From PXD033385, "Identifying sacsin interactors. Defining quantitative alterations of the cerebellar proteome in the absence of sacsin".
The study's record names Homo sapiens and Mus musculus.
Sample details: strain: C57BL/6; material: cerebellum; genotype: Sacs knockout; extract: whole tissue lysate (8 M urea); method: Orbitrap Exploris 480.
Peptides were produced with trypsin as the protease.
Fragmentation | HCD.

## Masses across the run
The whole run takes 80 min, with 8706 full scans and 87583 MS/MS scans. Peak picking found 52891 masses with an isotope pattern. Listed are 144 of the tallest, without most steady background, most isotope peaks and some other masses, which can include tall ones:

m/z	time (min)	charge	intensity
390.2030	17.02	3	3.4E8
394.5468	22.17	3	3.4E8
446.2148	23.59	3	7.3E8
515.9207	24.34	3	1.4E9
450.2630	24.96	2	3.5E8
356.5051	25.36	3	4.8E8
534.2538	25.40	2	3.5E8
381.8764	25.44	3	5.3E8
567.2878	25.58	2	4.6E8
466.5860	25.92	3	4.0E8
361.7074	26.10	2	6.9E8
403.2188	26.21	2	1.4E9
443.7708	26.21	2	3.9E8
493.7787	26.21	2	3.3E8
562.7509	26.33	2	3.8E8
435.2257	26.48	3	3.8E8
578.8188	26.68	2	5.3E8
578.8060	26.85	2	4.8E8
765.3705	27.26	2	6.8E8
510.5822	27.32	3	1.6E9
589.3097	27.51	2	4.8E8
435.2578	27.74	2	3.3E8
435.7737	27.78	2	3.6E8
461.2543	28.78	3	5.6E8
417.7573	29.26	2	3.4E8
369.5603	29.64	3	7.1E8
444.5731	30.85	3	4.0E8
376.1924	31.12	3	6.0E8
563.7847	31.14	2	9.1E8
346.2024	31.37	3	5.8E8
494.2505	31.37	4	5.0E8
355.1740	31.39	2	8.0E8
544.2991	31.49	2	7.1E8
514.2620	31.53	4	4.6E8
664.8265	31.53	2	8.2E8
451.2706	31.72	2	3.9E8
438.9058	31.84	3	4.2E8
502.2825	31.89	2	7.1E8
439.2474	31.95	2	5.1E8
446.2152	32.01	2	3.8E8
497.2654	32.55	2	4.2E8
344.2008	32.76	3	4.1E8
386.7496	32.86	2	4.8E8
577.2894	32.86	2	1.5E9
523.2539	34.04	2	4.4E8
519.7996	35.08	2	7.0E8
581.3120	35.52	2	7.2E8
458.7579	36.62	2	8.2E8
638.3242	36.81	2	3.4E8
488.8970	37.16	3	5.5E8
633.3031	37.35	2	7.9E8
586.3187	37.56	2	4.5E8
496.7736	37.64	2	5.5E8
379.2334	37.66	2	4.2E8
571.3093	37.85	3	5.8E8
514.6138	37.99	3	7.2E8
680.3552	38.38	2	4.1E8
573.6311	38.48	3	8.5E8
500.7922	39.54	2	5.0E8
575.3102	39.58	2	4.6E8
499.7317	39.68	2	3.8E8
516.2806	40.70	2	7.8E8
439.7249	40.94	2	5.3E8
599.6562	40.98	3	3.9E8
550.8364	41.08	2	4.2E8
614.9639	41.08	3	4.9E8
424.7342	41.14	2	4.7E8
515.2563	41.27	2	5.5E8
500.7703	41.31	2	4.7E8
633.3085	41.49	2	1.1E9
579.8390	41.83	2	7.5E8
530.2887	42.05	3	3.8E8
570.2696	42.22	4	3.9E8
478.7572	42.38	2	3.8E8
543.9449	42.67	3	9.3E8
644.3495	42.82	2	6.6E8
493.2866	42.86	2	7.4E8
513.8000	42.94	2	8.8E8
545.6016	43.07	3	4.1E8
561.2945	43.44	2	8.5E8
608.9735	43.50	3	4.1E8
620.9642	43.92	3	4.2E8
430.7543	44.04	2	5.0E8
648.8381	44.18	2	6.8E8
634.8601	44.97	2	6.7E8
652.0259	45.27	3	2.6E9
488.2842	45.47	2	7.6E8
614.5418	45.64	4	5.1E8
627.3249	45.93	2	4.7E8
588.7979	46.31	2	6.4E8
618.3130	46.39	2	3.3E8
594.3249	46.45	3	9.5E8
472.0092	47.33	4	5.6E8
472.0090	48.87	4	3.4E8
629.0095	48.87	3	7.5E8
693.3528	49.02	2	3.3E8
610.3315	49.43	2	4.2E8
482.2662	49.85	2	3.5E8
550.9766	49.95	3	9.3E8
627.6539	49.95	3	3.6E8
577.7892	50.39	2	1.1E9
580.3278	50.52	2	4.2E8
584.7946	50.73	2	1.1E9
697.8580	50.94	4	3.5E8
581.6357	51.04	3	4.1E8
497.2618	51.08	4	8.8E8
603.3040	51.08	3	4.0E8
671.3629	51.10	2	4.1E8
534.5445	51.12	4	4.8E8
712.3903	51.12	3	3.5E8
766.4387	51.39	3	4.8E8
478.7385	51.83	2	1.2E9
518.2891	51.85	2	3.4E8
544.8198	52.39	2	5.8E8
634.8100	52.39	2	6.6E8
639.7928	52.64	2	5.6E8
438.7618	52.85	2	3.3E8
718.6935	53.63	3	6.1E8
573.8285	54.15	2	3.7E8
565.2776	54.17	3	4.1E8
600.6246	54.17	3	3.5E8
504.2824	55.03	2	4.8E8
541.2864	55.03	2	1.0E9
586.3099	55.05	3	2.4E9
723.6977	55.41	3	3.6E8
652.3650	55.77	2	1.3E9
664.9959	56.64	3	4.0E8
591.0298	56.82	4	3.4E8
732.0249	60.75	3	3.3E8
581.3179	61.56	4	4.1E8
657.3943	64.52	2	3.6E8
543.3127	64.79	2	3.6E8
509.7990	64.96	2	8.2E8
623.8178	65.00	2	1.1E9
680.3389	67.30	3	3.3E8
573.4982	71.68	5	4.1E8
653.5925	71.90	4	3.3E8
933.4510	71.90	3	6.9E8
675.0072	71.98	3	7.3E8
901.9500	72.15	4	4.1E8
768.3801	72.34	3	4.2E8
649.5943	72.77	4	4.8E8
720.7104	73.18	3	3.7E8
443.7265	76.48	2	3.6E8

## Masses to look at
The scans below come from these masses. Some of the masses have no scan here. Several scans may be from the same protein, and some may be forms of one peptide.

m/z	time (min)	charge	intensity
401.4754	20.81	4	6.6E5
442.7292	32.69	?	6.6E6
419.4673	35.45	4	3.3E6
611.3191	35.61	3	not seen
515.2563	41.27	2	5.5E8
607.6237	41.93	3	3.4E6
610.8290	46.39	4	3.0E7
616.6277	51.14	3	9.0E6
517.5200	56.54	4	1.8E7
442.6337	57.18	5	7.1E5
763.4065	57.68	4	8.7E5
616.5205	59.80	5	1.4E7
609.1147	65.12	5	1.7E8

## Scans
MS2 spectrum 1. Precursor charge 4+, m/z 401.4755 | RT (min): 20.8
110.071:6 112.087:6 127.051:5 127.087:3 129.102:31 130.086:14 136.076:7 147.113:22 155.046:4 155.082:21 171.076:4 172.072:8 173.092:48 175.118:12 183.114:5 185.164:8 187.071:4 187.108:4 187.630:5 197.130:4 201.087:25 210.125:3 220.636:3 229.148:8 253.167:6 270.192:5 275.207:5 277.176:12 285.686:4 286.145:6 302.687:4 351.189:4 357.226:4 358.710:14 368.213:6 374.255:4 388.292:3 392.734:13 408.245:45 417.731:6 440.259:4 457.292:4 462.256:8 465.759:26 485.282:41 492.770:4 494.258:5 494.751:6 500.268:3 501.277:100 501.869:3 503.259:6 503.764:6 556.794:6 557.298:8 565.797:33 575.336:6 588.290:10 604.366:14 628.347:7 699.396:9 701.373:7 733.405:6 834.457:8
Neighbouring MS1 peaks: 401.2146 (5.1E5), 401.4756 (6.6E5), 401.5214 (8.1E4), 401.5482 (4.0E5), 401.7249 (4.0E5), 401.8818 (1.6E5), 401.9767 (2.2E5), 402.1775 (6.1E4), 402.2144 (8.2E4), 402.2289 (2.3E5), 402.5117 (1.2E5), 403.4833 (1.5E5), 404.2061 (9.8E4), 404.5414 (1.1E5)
Call: IRSQIGNTESELKK
Posterior probability: 0.99
Next best: nothing close
From: Ganglioside-induced differentiation-associated protein 1 (Gdap1, O88741)
Identified fragments: {"112.087": "Imm-R-NH3", "127.087": "b2-NH3(2+)", "129.102": "y1-H2O", "130.086": "y1-NH3", "147.113": "y1", "253.167": "b2-NH3", "270.192": "b2", "275.207": "y2", "302.687": "y5(2+)", "357.226": "b3", "388.292": "y3", "417.731": "y7(2+)", "485.282": "b4", "494.258": "y9-H2O(2+)", "494.751": "y9-NH3(2+)", "500.268": "b9(2+)", "503.259": "y9(2+)", "503.764": "y9(2+)+i", "604.366": "y5", "733.405": "y6", "834.457": "y7"}

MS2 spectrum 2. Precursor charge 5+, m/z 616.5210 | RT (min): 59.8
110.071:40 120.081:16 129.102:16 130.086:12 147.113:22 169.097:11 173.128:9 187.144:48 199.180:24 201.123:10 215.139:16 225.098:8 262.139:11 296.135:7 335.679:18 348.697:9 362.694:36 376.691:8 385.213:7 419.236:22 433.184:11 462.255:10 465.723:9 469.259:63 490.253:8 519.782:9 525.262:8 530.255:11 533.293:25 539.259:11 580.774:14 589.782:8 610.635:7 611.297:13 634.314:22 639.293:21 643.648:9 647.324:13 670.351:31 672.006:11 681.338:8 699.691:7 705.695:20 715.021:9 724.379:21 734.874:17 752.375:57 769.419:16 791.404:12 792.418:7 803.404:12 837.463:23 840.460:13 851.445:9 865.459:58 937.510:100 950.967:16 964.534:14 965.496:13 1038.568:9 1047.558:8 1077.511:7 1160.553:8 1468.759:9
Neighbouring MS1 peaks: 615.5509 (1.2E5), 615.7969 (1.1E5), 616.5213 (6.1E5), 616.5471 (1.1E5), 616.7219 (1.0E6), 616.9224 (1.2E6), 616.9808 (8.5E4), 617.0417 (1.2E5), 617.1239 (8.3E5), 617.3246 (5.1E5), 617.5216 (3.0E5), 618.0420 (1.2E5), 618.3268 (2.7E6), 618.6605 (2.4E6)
Call: [Formyl]-LLSHC[Carbamidomethyl]LLVTLASHHPADFTPAVHASLDK
Posterior probability: 0.60
Next best: LLS[Formyl]HC[Carbamidomethyl]LLVTLASHHPADFTPAVHASLDK - 0.25; something unlisted - 0.15
From: Hemoglobin subunit alpha (Hba, P01942) (or a close relative)
Identified fragments for the first candidate: {"110.071": "Imm-H", "120.081": "Imm-F", "129.102": "y1-H2O", "130.086": "y1-NH3", "147.113": "y1", "169.097": "PA internal", "173.128": "LS-CO internal", "187.144": "TL-CO internal", "201.123": "LS internal", "215.139": "TL internal", "225.098": "SH internal", "262.139": "y2", "296.135": "ASH internal", "335.679": "y6(2+)", "376.691": "b6(2+)", "385.213": "y7(2+)", "462.255": "y4", "469.259": "y9(2+)", "490.253": "y14(3+)", "519.782": "y10(2+)", "533.293": "y5", "610.635": "y17(3+)", "611.297": "a5", "634.314": "y18(3+)", "639.293": "b5", "670.351": "y6", "672.006": "y19(3+)", "705.695": "y20(3+)", "724.379": "a6", "734.874": "y14(2+)", "752.375": "b6", "769.419": "y7", "803.404": "y15(2+)", "837.463": "a7", "840.460": "y8", "865.459": "b7", "937.510": "y9", "950.967": "y18(2+)", "964.534": "b8", "1047.558": "b9-H2O"}

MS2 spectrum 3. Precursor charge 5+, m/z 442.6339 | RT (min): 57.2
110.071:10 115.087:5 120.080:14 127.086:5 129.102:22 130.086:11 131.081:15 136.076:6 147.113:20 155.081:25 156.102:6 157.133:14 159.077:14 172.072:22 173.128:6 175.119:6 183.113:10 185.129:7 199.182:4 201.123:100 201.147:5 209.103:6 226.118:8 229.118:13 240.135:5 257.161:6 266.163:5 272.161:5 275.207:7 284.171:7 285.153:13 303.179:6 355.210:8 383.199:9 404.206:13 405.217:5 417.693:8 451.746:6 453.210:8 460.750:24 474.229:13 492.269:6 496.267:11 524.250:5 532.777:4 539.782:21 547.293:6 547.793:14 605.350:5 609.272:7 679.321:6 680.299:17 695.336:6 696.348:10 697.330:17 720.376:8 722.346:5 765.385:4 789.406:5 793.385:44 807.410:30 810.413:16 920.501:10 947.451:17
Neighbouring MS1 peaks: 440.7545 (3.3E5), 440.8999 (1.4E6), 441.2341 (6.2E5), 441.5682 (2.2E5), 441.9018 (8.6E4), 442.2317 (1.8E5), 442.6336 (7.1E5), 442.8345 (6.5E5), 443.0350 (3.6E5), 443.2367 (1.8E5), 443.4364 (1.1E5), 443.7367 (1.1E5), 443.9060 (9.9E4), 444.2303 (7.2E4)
Call: AAGHLDDLPGALSALSDLHAHK
Posterior probability: 0.99
Next best: nothing close
From: Hemoglobin subunit alpha (Hba, P01942) (or a close relative)
Identified fragments: {"110.071": "Imm-H", "115.087": "a2", "129.102": "y1-H2O", "130.086": "y1-NH3", "147.113": "y1", "226.118": "PGA internal", "266.163": "y2-H2O", "272.161": "ALS internal", "284.171": "y2", "303.179": "y5(2+)", "355.210": "y3", "404.206": "y7(2+)", "451.746": "y8-H2O(2+)", "453.210": "SDLH internal", "460.750": "y8(2+)", "474.229": "b10(2+)", "492.269": "y4", "496.267": "y9(2+)", "539.782": "y10(2+)", "605.350": "y5", "680.299": "b7", "720.376": "y6", "765.385": "a8", "789.406": "y7-H2O", "793.385": "b8", "807.410": "y7", "920.501": "y8", "947.451": "b10"}

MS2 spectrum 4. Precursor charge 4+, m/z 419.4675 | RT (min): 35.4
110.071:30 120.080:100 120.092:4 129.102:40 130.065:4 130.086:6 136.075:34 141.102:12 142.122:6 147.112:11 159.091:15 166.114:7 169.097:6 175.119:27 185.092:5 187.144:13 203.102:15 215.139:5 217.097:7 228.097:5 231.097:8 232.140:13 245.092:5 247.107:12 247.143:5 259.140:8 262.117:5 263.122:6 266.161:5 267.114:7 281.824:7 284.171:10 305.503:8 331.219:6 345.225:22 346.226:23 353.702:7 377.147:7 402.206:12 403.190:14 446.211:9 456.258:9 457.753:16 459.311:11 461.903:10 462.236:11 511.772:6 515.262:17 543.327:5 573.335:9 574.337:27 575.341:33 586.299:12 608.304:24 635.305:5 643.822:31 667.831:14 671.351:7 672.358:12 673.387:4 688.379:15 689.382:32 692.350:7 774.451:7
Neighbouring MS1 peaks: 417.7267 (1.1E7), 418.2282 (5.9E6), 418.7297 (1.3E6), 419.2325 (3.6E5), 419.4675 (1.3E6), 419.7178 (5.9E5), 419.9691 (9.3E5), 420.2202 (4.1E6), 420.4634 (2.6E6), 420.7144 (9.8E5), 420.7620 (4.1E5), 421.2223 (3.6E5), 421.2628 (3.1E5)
Call: KYPAWDAHFIDRR
Posterior probability: 0.99
Next best: nothing close
From: XK-related protein 7 (Xkr7, Q5GH64)
Identified fragments: {"110.071": "Imm-H", "120.080": "Imm-F", "136.075": "Imm-Y", "141.102": "PA-CO internal", "159.091": "Imm-W", "166.114": "y2(2+)", "169.097": "PA internal", "175.119": "y1", "281.824": "y6(3+)", "305.503": "y7(3+)", "331.219": "y2", "353.702": "y5(2+)", "457.753": "y7(2+)", "461.903": "y11(3+)", "462.236": "y11(3+)+i", "515.262": "y8(2+)", "608.304": "y9(2+)", "635.305": "y10-NH3(2+)", "643.822": "y10(2+)", "692.350": "y11(2+)"}

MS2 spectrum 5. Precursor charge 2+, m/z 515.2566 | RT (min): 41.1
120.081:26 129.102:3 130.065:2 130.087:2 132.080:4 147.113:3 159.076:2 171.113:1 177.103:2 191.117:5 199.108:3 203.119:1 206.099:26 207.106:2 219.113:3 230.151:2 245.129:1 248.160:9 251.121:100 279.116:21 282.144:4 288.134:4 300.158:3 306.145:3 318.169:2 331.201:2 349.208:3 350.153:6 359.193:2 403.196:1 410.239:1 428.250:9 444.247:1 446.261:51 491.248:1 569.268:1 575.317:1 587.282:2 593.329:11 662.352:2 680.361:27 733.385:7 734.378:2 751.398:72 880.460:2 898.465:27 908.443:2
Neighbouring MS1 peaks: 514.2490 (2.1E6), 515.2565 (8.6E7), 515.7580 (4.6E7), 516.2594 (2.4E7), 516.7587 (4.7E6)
Call: MFASFPTTK
Posterior probability: 0.99
Next best: nothing close
From: Hemoglobin subunit alpha (Hba, P01942) (or a close relative)
Identified fragments: {"120.081": "Imm-F", "129.102": "y1-H2O", "130.087": "y1-NH3", "147.113": "y1", "159.076": "AS internal", "171.113": "PT-CO internal", "191.117": "FA-CO internal", "199.108": "PT internal", "219.113": "FA internal", "230.151": "y2-H2O", "245.129": "FP internal", "248.160": "y2", "251.121": "a2", "279.116": "b2", "282.144": "PTT-H2O internal", "288.134": "FAS-H2O internal", "300.158": "PTT internal", "306.145": "FAS internal", "331.201": "y3-H2O", "349.208": "y3", "350.153": "b3", "403.196": "ASFP internal", "428.250": "y4-H2O", "446.261": "y4", "575.317": "y5-H2O", "593.329": "y5", "662.352": "y6-H2O", "680.361": "y6", "733.385": "y7-H2O", "734.378": "y7-NH3", "751.398": "y7", "880.460": "y8-H2O", "898.465": "y8"}

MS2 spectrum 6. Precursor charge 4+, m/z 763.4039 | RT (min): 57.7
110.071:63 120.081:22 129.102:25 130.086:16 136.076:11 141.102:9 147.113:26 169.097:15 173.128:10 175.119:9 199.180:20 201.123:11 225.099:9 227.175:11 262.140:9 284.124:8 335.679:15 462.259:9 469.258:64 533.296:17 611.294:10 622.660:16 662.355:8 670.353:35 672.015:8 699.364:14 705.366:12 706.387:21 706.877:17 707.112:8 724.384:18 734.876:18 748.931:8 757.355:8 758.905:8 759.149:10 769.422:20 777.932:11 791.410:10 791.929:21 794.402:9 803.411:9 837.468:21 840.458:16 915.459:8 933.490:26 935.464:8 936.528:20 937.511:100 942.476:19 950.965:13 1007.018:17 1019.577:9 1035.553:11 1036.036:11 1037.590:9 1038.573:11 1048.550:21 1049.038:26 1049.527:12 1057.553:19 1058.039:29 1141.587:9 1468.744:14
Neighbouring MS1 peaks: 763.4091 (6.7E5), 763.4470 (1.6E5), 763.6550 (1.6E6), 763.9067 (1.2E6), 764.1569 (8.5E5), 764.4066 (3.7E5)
Call: LLSHC[Carbamidomethyl]LLVTLASHHPADFTPAVHASLDK
Posterior probability: 0.99
Next best: nothing close
From: Hemoglobin subunit alpha (Hba, P01942) (or a close relative)
Identified fragments: {"110.071": "Imm-H", "120.081": "Imm-F", "129.102": "y1-H2O", "130.086": "y1-NH3", "141.102": "PA-CO internal", "147.113": "y1", "169.097": "PA internal", "173.128": "LS-CO internal", "199.180": "a2", "201.123": "LS internal", "225.099": "SH internal", "227.175": "b2", "262.140": "y2", "284.124": "PAD internal", "335.679": "y6(2+)", "462.259": "y4", "469.258": "y9(2+)", "533.296": "y5", "611.294": "b5", "622.660": "b17(3+)", "670.353": "y6", "672.015": "y19(3+)", "705.366": "b19(3+)", "724.384": "b6", "734.876": "y14(2+)", "758.905": "p-H2O(4+)", "759.149": "p-NH3(4+)", "769.422": "y7", "791.929": "b14(2+)", "794.402": "y15-H2O(2+)", "803.411": "y15(2+)", "837.468": "b7", "840.458": "y8", "915.459": "y17(2+)", "933.490": "b17(2+)", "936.528": "b8", "937.511": "y9", "950.965": "y18(2+)", "1007.018": "b18(2+)", "1019.577": "b9-H2O", "1037.590": "b9", "1038.573": "y10", "1048.550": "b19-H2O(2+)", "1049.038": "y20-H2O(2+)", "1049.527": "y20-NH3(2+)", "1057.553": "b19(2+)", "1058.039": "y20(2+)", "1141.587": "b21(2+)", "1468.744": "y14"}

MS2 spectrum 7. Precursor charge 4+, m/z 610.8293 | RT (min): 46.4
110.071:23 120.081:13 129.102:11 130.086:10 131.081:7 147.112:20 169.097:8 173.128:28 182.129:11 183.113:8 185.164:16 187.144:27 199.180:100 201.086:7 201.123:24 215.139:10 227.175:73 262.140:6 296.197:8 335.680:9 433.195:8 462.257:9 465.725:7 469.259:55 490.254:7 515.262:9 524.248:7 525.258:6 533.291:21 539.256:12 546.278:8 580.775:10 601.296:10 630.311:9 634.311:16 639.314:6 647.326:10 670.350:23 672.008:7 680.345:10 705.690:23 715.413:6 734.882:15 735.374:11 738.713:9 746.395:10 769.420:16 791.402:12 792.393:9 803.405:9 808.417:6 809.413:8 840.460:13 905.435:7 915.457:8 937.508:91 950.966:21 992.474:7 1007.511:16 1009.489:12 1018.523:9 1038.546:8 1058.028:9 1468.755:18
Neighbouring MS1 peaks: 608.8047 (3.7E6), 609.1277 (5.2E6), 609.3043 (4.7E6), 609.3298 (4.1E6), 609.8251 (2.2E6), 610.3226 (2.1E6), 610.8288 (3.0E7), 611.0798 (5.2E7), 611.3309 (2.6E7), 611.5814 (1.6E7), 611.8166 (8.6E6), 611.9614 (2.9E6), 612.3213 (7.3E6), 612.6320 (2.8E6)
Relative to scan 6, the neutral mass is about 610.30 Da lighter. Shared peaks include that scan's y9(2+), y14, y14(2+), y15(2+), y17(2+), y18(2+), y19(3+) and y20(2+).
Call: LLVTLASHHPADFTPAVHASLDK
Posterior probability: 0.99
Next best: nothing close
From: Hemoglobin subunit alpha (Hba, P01942) (or a close relative)
Identified fragments: {"110.071": "Imm-H", "120.081": "Imm-F", "129.102": "y1-H2O", "130.086": "y1-NH3", "147.112": "y1", "169.097": "PA internal", "173.128": "VT-CO internal", "183.113": "VT-H2O internal", "187.144": "TL-CO internal", "199.180": "a2", "201.123": "VT internal", "215.139": "TL internal", "227.175": "b2", "262.140": "y2", "335.680": "y6(2+)", "433.195": "ASHH internal", "462.257": "y4", "469.259": "y9(2+)", "490.254": "y14(3+)", "533.291": "y5", "634.311": "y18(3+)", "670.350": "y6", "672.008": "y19(3+)", "705.690": "y20(3+)", "734.882": "y14(2+)", "738.713": "y21(3+)", "769.420": "y7", "803.405": "y15(2+)", "840.460": "y8", "915.457": "y17(2+)", "937.508": "y9", "950.966": "y18(2+)", "1007.511": "y19(2+)", "1038.546": "y10", "1058.028": "y20(2+)", "1468.755": "y14"}

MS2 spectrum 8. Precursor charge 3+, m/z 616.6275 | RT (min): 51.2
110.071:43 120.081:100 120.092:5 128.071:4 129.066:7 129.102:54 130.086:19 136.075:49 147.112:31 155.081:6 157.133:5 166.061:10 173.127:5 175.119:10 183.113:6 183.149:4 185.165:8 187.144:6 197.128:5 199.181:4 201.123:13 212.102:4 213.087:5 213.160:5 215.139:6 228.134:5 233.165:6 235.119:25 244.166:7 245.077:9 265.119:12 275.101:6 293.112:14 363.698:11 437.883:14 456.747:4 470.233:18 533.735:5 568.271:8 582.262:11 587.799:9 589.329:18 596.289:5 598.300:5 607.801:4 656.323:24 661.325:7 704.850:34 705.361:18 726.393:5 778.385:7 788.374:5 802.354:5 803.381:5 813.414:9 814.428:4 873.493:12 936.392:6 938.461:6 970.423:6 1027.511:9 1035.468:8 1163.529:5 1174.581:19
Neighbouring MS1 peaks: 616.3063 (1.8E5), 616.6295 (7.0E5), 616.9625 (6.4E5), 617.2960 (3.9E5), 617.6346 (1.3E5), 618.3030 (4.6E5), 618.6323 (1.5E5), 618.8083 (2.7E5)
Call: T[Formyl]YFPHFDVSHGSAQVK
Posterior probability: 0.65
Next best: [Formyl]-TYFPHFDVSHGSAQVK - 0.20
From: Hemoglobin subunit alpha (Hba, P01942) (or a close relative)
Identified fragments for the first candidate: {"110.071": "Imm-H", "120.081": "Imm-F", "129.102": "y1-H2O", "130.086": "y1-NH3", "136.075": "Imm-Y", "147.112": "y1", "228.134": "QV internal", "235.119": "PH internal", "265.119": "a2", "275.101": "b2-H2O", "293.112": "b2", "363.698": "y7(2+)", "456.747": "y9(2+)", "470.233": "y13(3+)", "587.799": "y11(2+)", "589.329": "y6", "656.323": "y12(2+)", "704.850": "y13(2+)", "726.393": "y7", "778.385": "y14(2+)", "813.414": "y8", "936.392": "b7", "1027.511": "y10", "1174.581": "y11"}

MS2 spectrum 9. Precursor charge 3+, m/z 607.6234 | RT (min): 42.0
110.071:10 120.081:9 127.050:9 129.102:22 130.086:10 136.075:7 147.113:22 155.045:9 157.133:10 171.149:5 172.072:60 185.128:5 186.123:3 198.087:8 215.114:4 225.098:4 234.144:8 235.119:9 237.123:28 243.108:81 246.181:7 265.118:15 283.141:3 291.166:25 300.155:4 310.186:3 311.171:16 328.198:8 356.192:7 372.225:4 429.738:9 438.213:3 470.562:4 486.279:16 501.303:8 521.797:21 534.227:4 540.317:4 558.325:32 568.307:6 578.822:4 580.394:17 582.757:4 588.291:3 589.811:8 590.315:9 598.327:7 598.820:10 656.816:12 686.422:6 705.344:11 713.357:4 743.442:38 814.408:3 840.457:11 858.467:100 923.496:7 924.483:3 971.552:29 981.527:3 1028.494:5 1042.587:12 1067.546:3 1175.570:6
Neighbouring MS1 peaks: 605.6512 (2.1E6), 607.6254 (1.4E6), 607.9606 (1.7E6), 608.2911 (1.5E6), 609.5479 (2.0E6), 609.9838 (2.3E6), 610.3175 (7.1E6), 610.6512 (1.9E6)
Call: TYFPHFDVSHGSAQ[Deamidated]VK
Posterior probability: 0.95
Next best: nothing close
From: Hemoglobin subunit alpha (Hba, P01942) (or a close relative)
Identified fragments: {"110.071": "Imm-H", "120.081": "Imm-F", "129.102": "y1-H2O", "130.086": "y1-NH3", "136.075": "Imm-Y", "147.113": "y1", "237.123": "a2", "246.181": "y2", "265.118": "b2", "470.562": "y13(3+)", "588.291": "y11(2+)", "590.315": "y6", "656.816": "y12(2+)", "705.344": "y13(2+)", "814.408": "y8", "1028.494": "y10", "1175.570": "y11"}

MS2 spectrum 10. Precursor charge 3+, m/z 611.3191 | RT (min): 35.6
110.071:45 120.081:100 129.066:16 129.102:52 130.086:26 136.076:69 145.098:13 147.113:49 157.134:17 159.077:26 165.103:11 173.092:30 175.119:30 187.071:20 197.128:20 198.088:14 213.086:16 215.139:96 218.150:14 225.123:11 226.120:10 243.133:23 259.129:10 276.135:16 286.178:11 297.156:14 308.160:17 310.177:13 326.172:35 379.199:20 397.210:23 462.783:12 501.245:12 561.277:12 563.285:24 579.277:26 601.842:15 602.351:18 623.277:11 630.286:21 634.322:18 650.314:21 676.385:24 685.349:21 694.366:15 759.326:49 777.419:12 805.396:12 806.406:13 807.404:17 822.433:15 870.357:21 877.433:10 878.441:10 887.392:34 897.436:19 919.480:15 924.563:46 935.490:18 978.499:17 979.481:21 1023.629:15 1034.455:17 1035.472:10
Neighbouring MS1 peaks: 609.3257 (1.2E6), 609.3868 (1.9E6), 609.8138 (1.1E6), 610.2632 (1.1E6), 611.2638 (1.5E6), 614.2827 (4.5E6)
Call: KLAEENPDLQEAYIAK
Posterior probability: 0.90
Next best: nothing close
From: Ganglioside-induced differentiation-associated protein 1 (Gdap1, O88741)
Identified fragments: {"129.102": "y1-H2O", "130.086": "y1-NH3", "136.076": "Imm-Y", "147.113": "y1", "218.150": "y2", "561.277": "b10-NH3(2+)", "634.322": "b11(2+)", "685.349": "b6", "694.366": "y6", "805.396": "y7-NH3", "822.433": "y7", "897.436": "b8"}
Apparently also in the isolation window: DAFQEEYYR, 2+, precursor 610.76. Ions: y1 175.119, b2 187.071, y3 501.245, y4 630.286, y5 759.326, y6 887.392, y7 1034.455

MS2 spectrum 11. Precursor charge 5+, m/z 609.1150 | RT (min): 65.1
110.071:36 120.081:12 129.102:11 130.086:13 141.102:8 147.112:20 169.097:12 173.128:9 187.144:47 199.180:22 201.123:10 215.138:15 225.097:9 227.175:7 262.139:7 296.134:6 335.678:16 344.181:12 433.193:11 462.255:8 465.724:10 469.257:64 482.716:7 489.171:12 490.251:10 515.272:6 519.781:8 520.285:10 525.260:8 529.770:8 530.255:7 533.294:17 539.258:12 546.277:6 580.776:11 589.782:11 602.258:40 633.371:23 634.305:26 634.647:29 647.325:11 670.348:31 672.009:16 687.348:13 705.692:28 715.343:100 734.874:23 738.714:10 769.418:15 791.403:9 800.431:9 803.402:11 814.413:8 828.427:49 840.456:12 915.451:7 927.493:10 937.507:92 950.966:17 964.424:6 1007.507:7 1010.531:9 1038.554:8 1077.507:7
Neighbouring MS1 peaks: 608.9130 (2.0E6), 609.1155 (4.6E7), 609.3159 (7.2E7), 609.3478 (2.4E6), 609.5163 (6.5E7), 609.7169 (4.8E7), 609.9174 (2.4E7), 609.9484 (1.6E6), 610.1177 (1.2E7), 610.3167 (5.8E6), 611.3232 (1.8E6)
Relative to scan 6, this peptide measures about 9.05 Da lighter. The peaks in common include scan 6's y9, y9(2+), y10, y14(2+), y15(2+), y17(2+), y18(2+) and y19(3+). Shifted by that mass: scan 6's b5 to 602.258, b6 to 715.343, b7 to 828.427, b8 to 927.493.
Call: LLSHC[Trioxidation]LLVTLASHHPADFTPAVHASLDK
Posterior probability: 0.80
Next best: something unlisted - 0.20
From: Hemoglobin subunit alpha (Hba, P01942) (or a close relative), if the peptide is right
Identified fragments: {"110.071": "Imm-H", "120.081": "Imm-F", "129.102": "y1-H2O", "130.086": "y1-NH3", "141.102": "PA-CO internal", "147.112": "y1", "169.097": "PA internal", "173.128": "LS-CO internal", "187.144": "TL-CO internal", "199.180": "a2", "201.123": "LS internal", "215.138": "TL internal", "225.097": "SH internal", "227.175": "b2", "262.139": "y2", "296.134": "ASH internal", "335.678": "y6(2+)", "433.193": "ASHH internal", "462.255": "y4", "469.257": "y9(2+)", "490.251": "y14(3+)", "519.781": "y10(2+)", "520.285": "y10(2+)+i", "533.294": "y5", "602.258": "b5", "670.348": "y6", "672.009": "y19(3+)", "687.348": "a6", "705.692": "y20(3+)", "715.343": "b6", "734.874": "y14(2+)", "738.714": "y21(3+)", "769.418": "y7", "791.403": "b22(3+)", "800.431": "a7", "803.402": "y15(2+)", "828.427": "b7", "840.456": "y8", "915.451": "y17(2+)", "927.493": "b8", "937.507": "y9", "950.966": "y18(2+)", "1007.507": "y19(2+)", "1010.531": "b9-H2O", "1038.554": "y10"}

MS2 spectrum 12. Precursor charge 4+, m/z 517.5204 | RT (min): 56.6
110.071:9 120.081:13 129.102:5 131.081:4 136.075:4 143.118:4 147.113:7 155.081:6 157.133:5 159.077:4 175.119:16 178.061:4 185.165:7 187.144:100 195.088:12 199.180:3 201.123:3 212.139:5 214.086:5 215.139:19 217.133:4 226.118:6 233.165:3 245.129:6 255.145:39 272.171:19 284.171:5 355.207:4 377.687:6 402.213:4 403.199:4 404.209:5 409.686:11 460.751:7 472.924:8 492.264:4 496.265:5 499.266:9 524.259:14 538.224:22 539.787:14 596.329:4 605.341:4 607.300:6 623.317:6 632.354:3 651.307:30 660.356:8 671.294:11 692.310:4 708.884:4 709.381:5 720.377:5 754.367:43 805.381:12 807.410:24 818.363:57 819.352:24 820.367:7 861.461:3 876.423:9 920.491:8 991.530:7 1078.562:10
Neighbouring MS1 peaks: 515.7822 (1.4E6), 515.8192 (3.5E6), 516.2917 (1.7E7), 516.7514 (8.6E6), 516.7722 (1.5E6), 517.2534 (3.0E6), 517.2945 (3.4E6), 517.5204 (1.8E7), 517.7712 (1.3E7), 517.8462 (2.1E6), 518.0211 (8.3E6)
Compared with scan 3, the neutral mass is about 142.08 Da lighter. The peaks in common include that scan's y5, y6, y7, y7(2+), y8, y8(2+), y9(2+) and y10(2+). Shifted by that mass, divided by the ion's charge: that scan's b7 to 538.224 (b5 here), b8 to 651.307 (b6 here), b10 to 805.381 (b8 here), b10(2+) to 403.199 (b8(2+) here).
Call: GHLDDLPGALSALSDLHAHK
Posterior probability: 0.99
Next best: nothing close
From: Hemoglobin subunit alpha (Hba, P01942) (or a close relative)
Identified fragments: {"110.071": "Imm-H", "129.102": "y1-H2O", "147.113": "y1", "195.088": "b2", "226.118": "PGA internal", "284.171": "y2", "355.207": "y3", "403.199": "b8(2+)", "404.209": "y7(2+)", "460.751": "y8(2+)", "472.924": "y14(3+)", "492.264": "y4", "496.265": "y9(2+)", "538.224": "b5", "539.787": "y10(2+)", "596.329": "y11(2+)", "605.341": "y5", "623.317": "a6", "651.307": "b6", "660.356": "y13(2+)", "708.884": "y14(2+)", "709.381": "y14(2+)+i", "720.377": "y6", "805.381": "b8", "807.410": "y7", "876.423": "b9", "920.491": "y8", "991.530": "y9", "1078.562": "y10"}

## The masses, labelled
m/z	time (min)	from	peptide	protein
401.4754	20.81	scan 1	IRSQIGNTESELKK	Gdap1
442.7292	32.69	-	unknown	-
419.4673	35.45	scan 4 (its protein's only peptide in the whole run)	KYPAWDAHFIDRR	Xkr7 (rests on one peptide)
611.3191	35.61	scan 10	KLAEENPDLQEAYIAK	Gdap1
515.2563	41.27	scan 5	MFASFPTTK	Hba (or a close relative)
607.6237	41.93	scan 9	TYFPHFDVSHGSAQ[Deamidated]VK	Hba (or a close relative)
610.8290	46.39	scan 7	LLVTLASHHPADFTPAVHASLDK	Hba (or a close relative)
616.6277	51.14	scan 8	T[Formyl]YFPHFDVSHGSAQVK (site uncertain)	Hba (or a close relative)
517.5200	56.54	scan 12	GHLDDLPGALSALSDLHAHK	Hba (or a close relative)
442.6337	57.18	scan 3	AAGHLDDLPGALSALSDLHAHK	Hba (or a close relative)
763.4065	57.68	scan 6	LLSHC[Carbamidomethyl]LLVTLASHHPADFTPAVHASLDK	Hba (or a close relative)
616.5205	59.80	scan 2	[Formyl]-LLSHC[Carbamidomethyl]LLVTLASHHPADFTPAVHASLDK (site uncertain)	Hba (or a close relative)
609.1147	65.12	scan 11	LLSHC[Trioxidation]LLVTLASHHPADFTPAVHASLDK (uncertain)	Hba (or a close relative), if the peptide is right

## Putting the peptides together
- Scans 1 and 10: 2 peptides of Ganglioside-induced differentiation-associated protein 1 (Gdap1, O88741). These scans cover residues 160-188 of its 358 residues.
- Scans 2, 3, 5, 6, 7, 8, 9 and 12: 6 peptides of Hemoglobin subunit alpha (Hba, P01942). These scans cover residues 33-57, 70-91 and 101-128 of its 142 residues. Scan 11 may belong here too.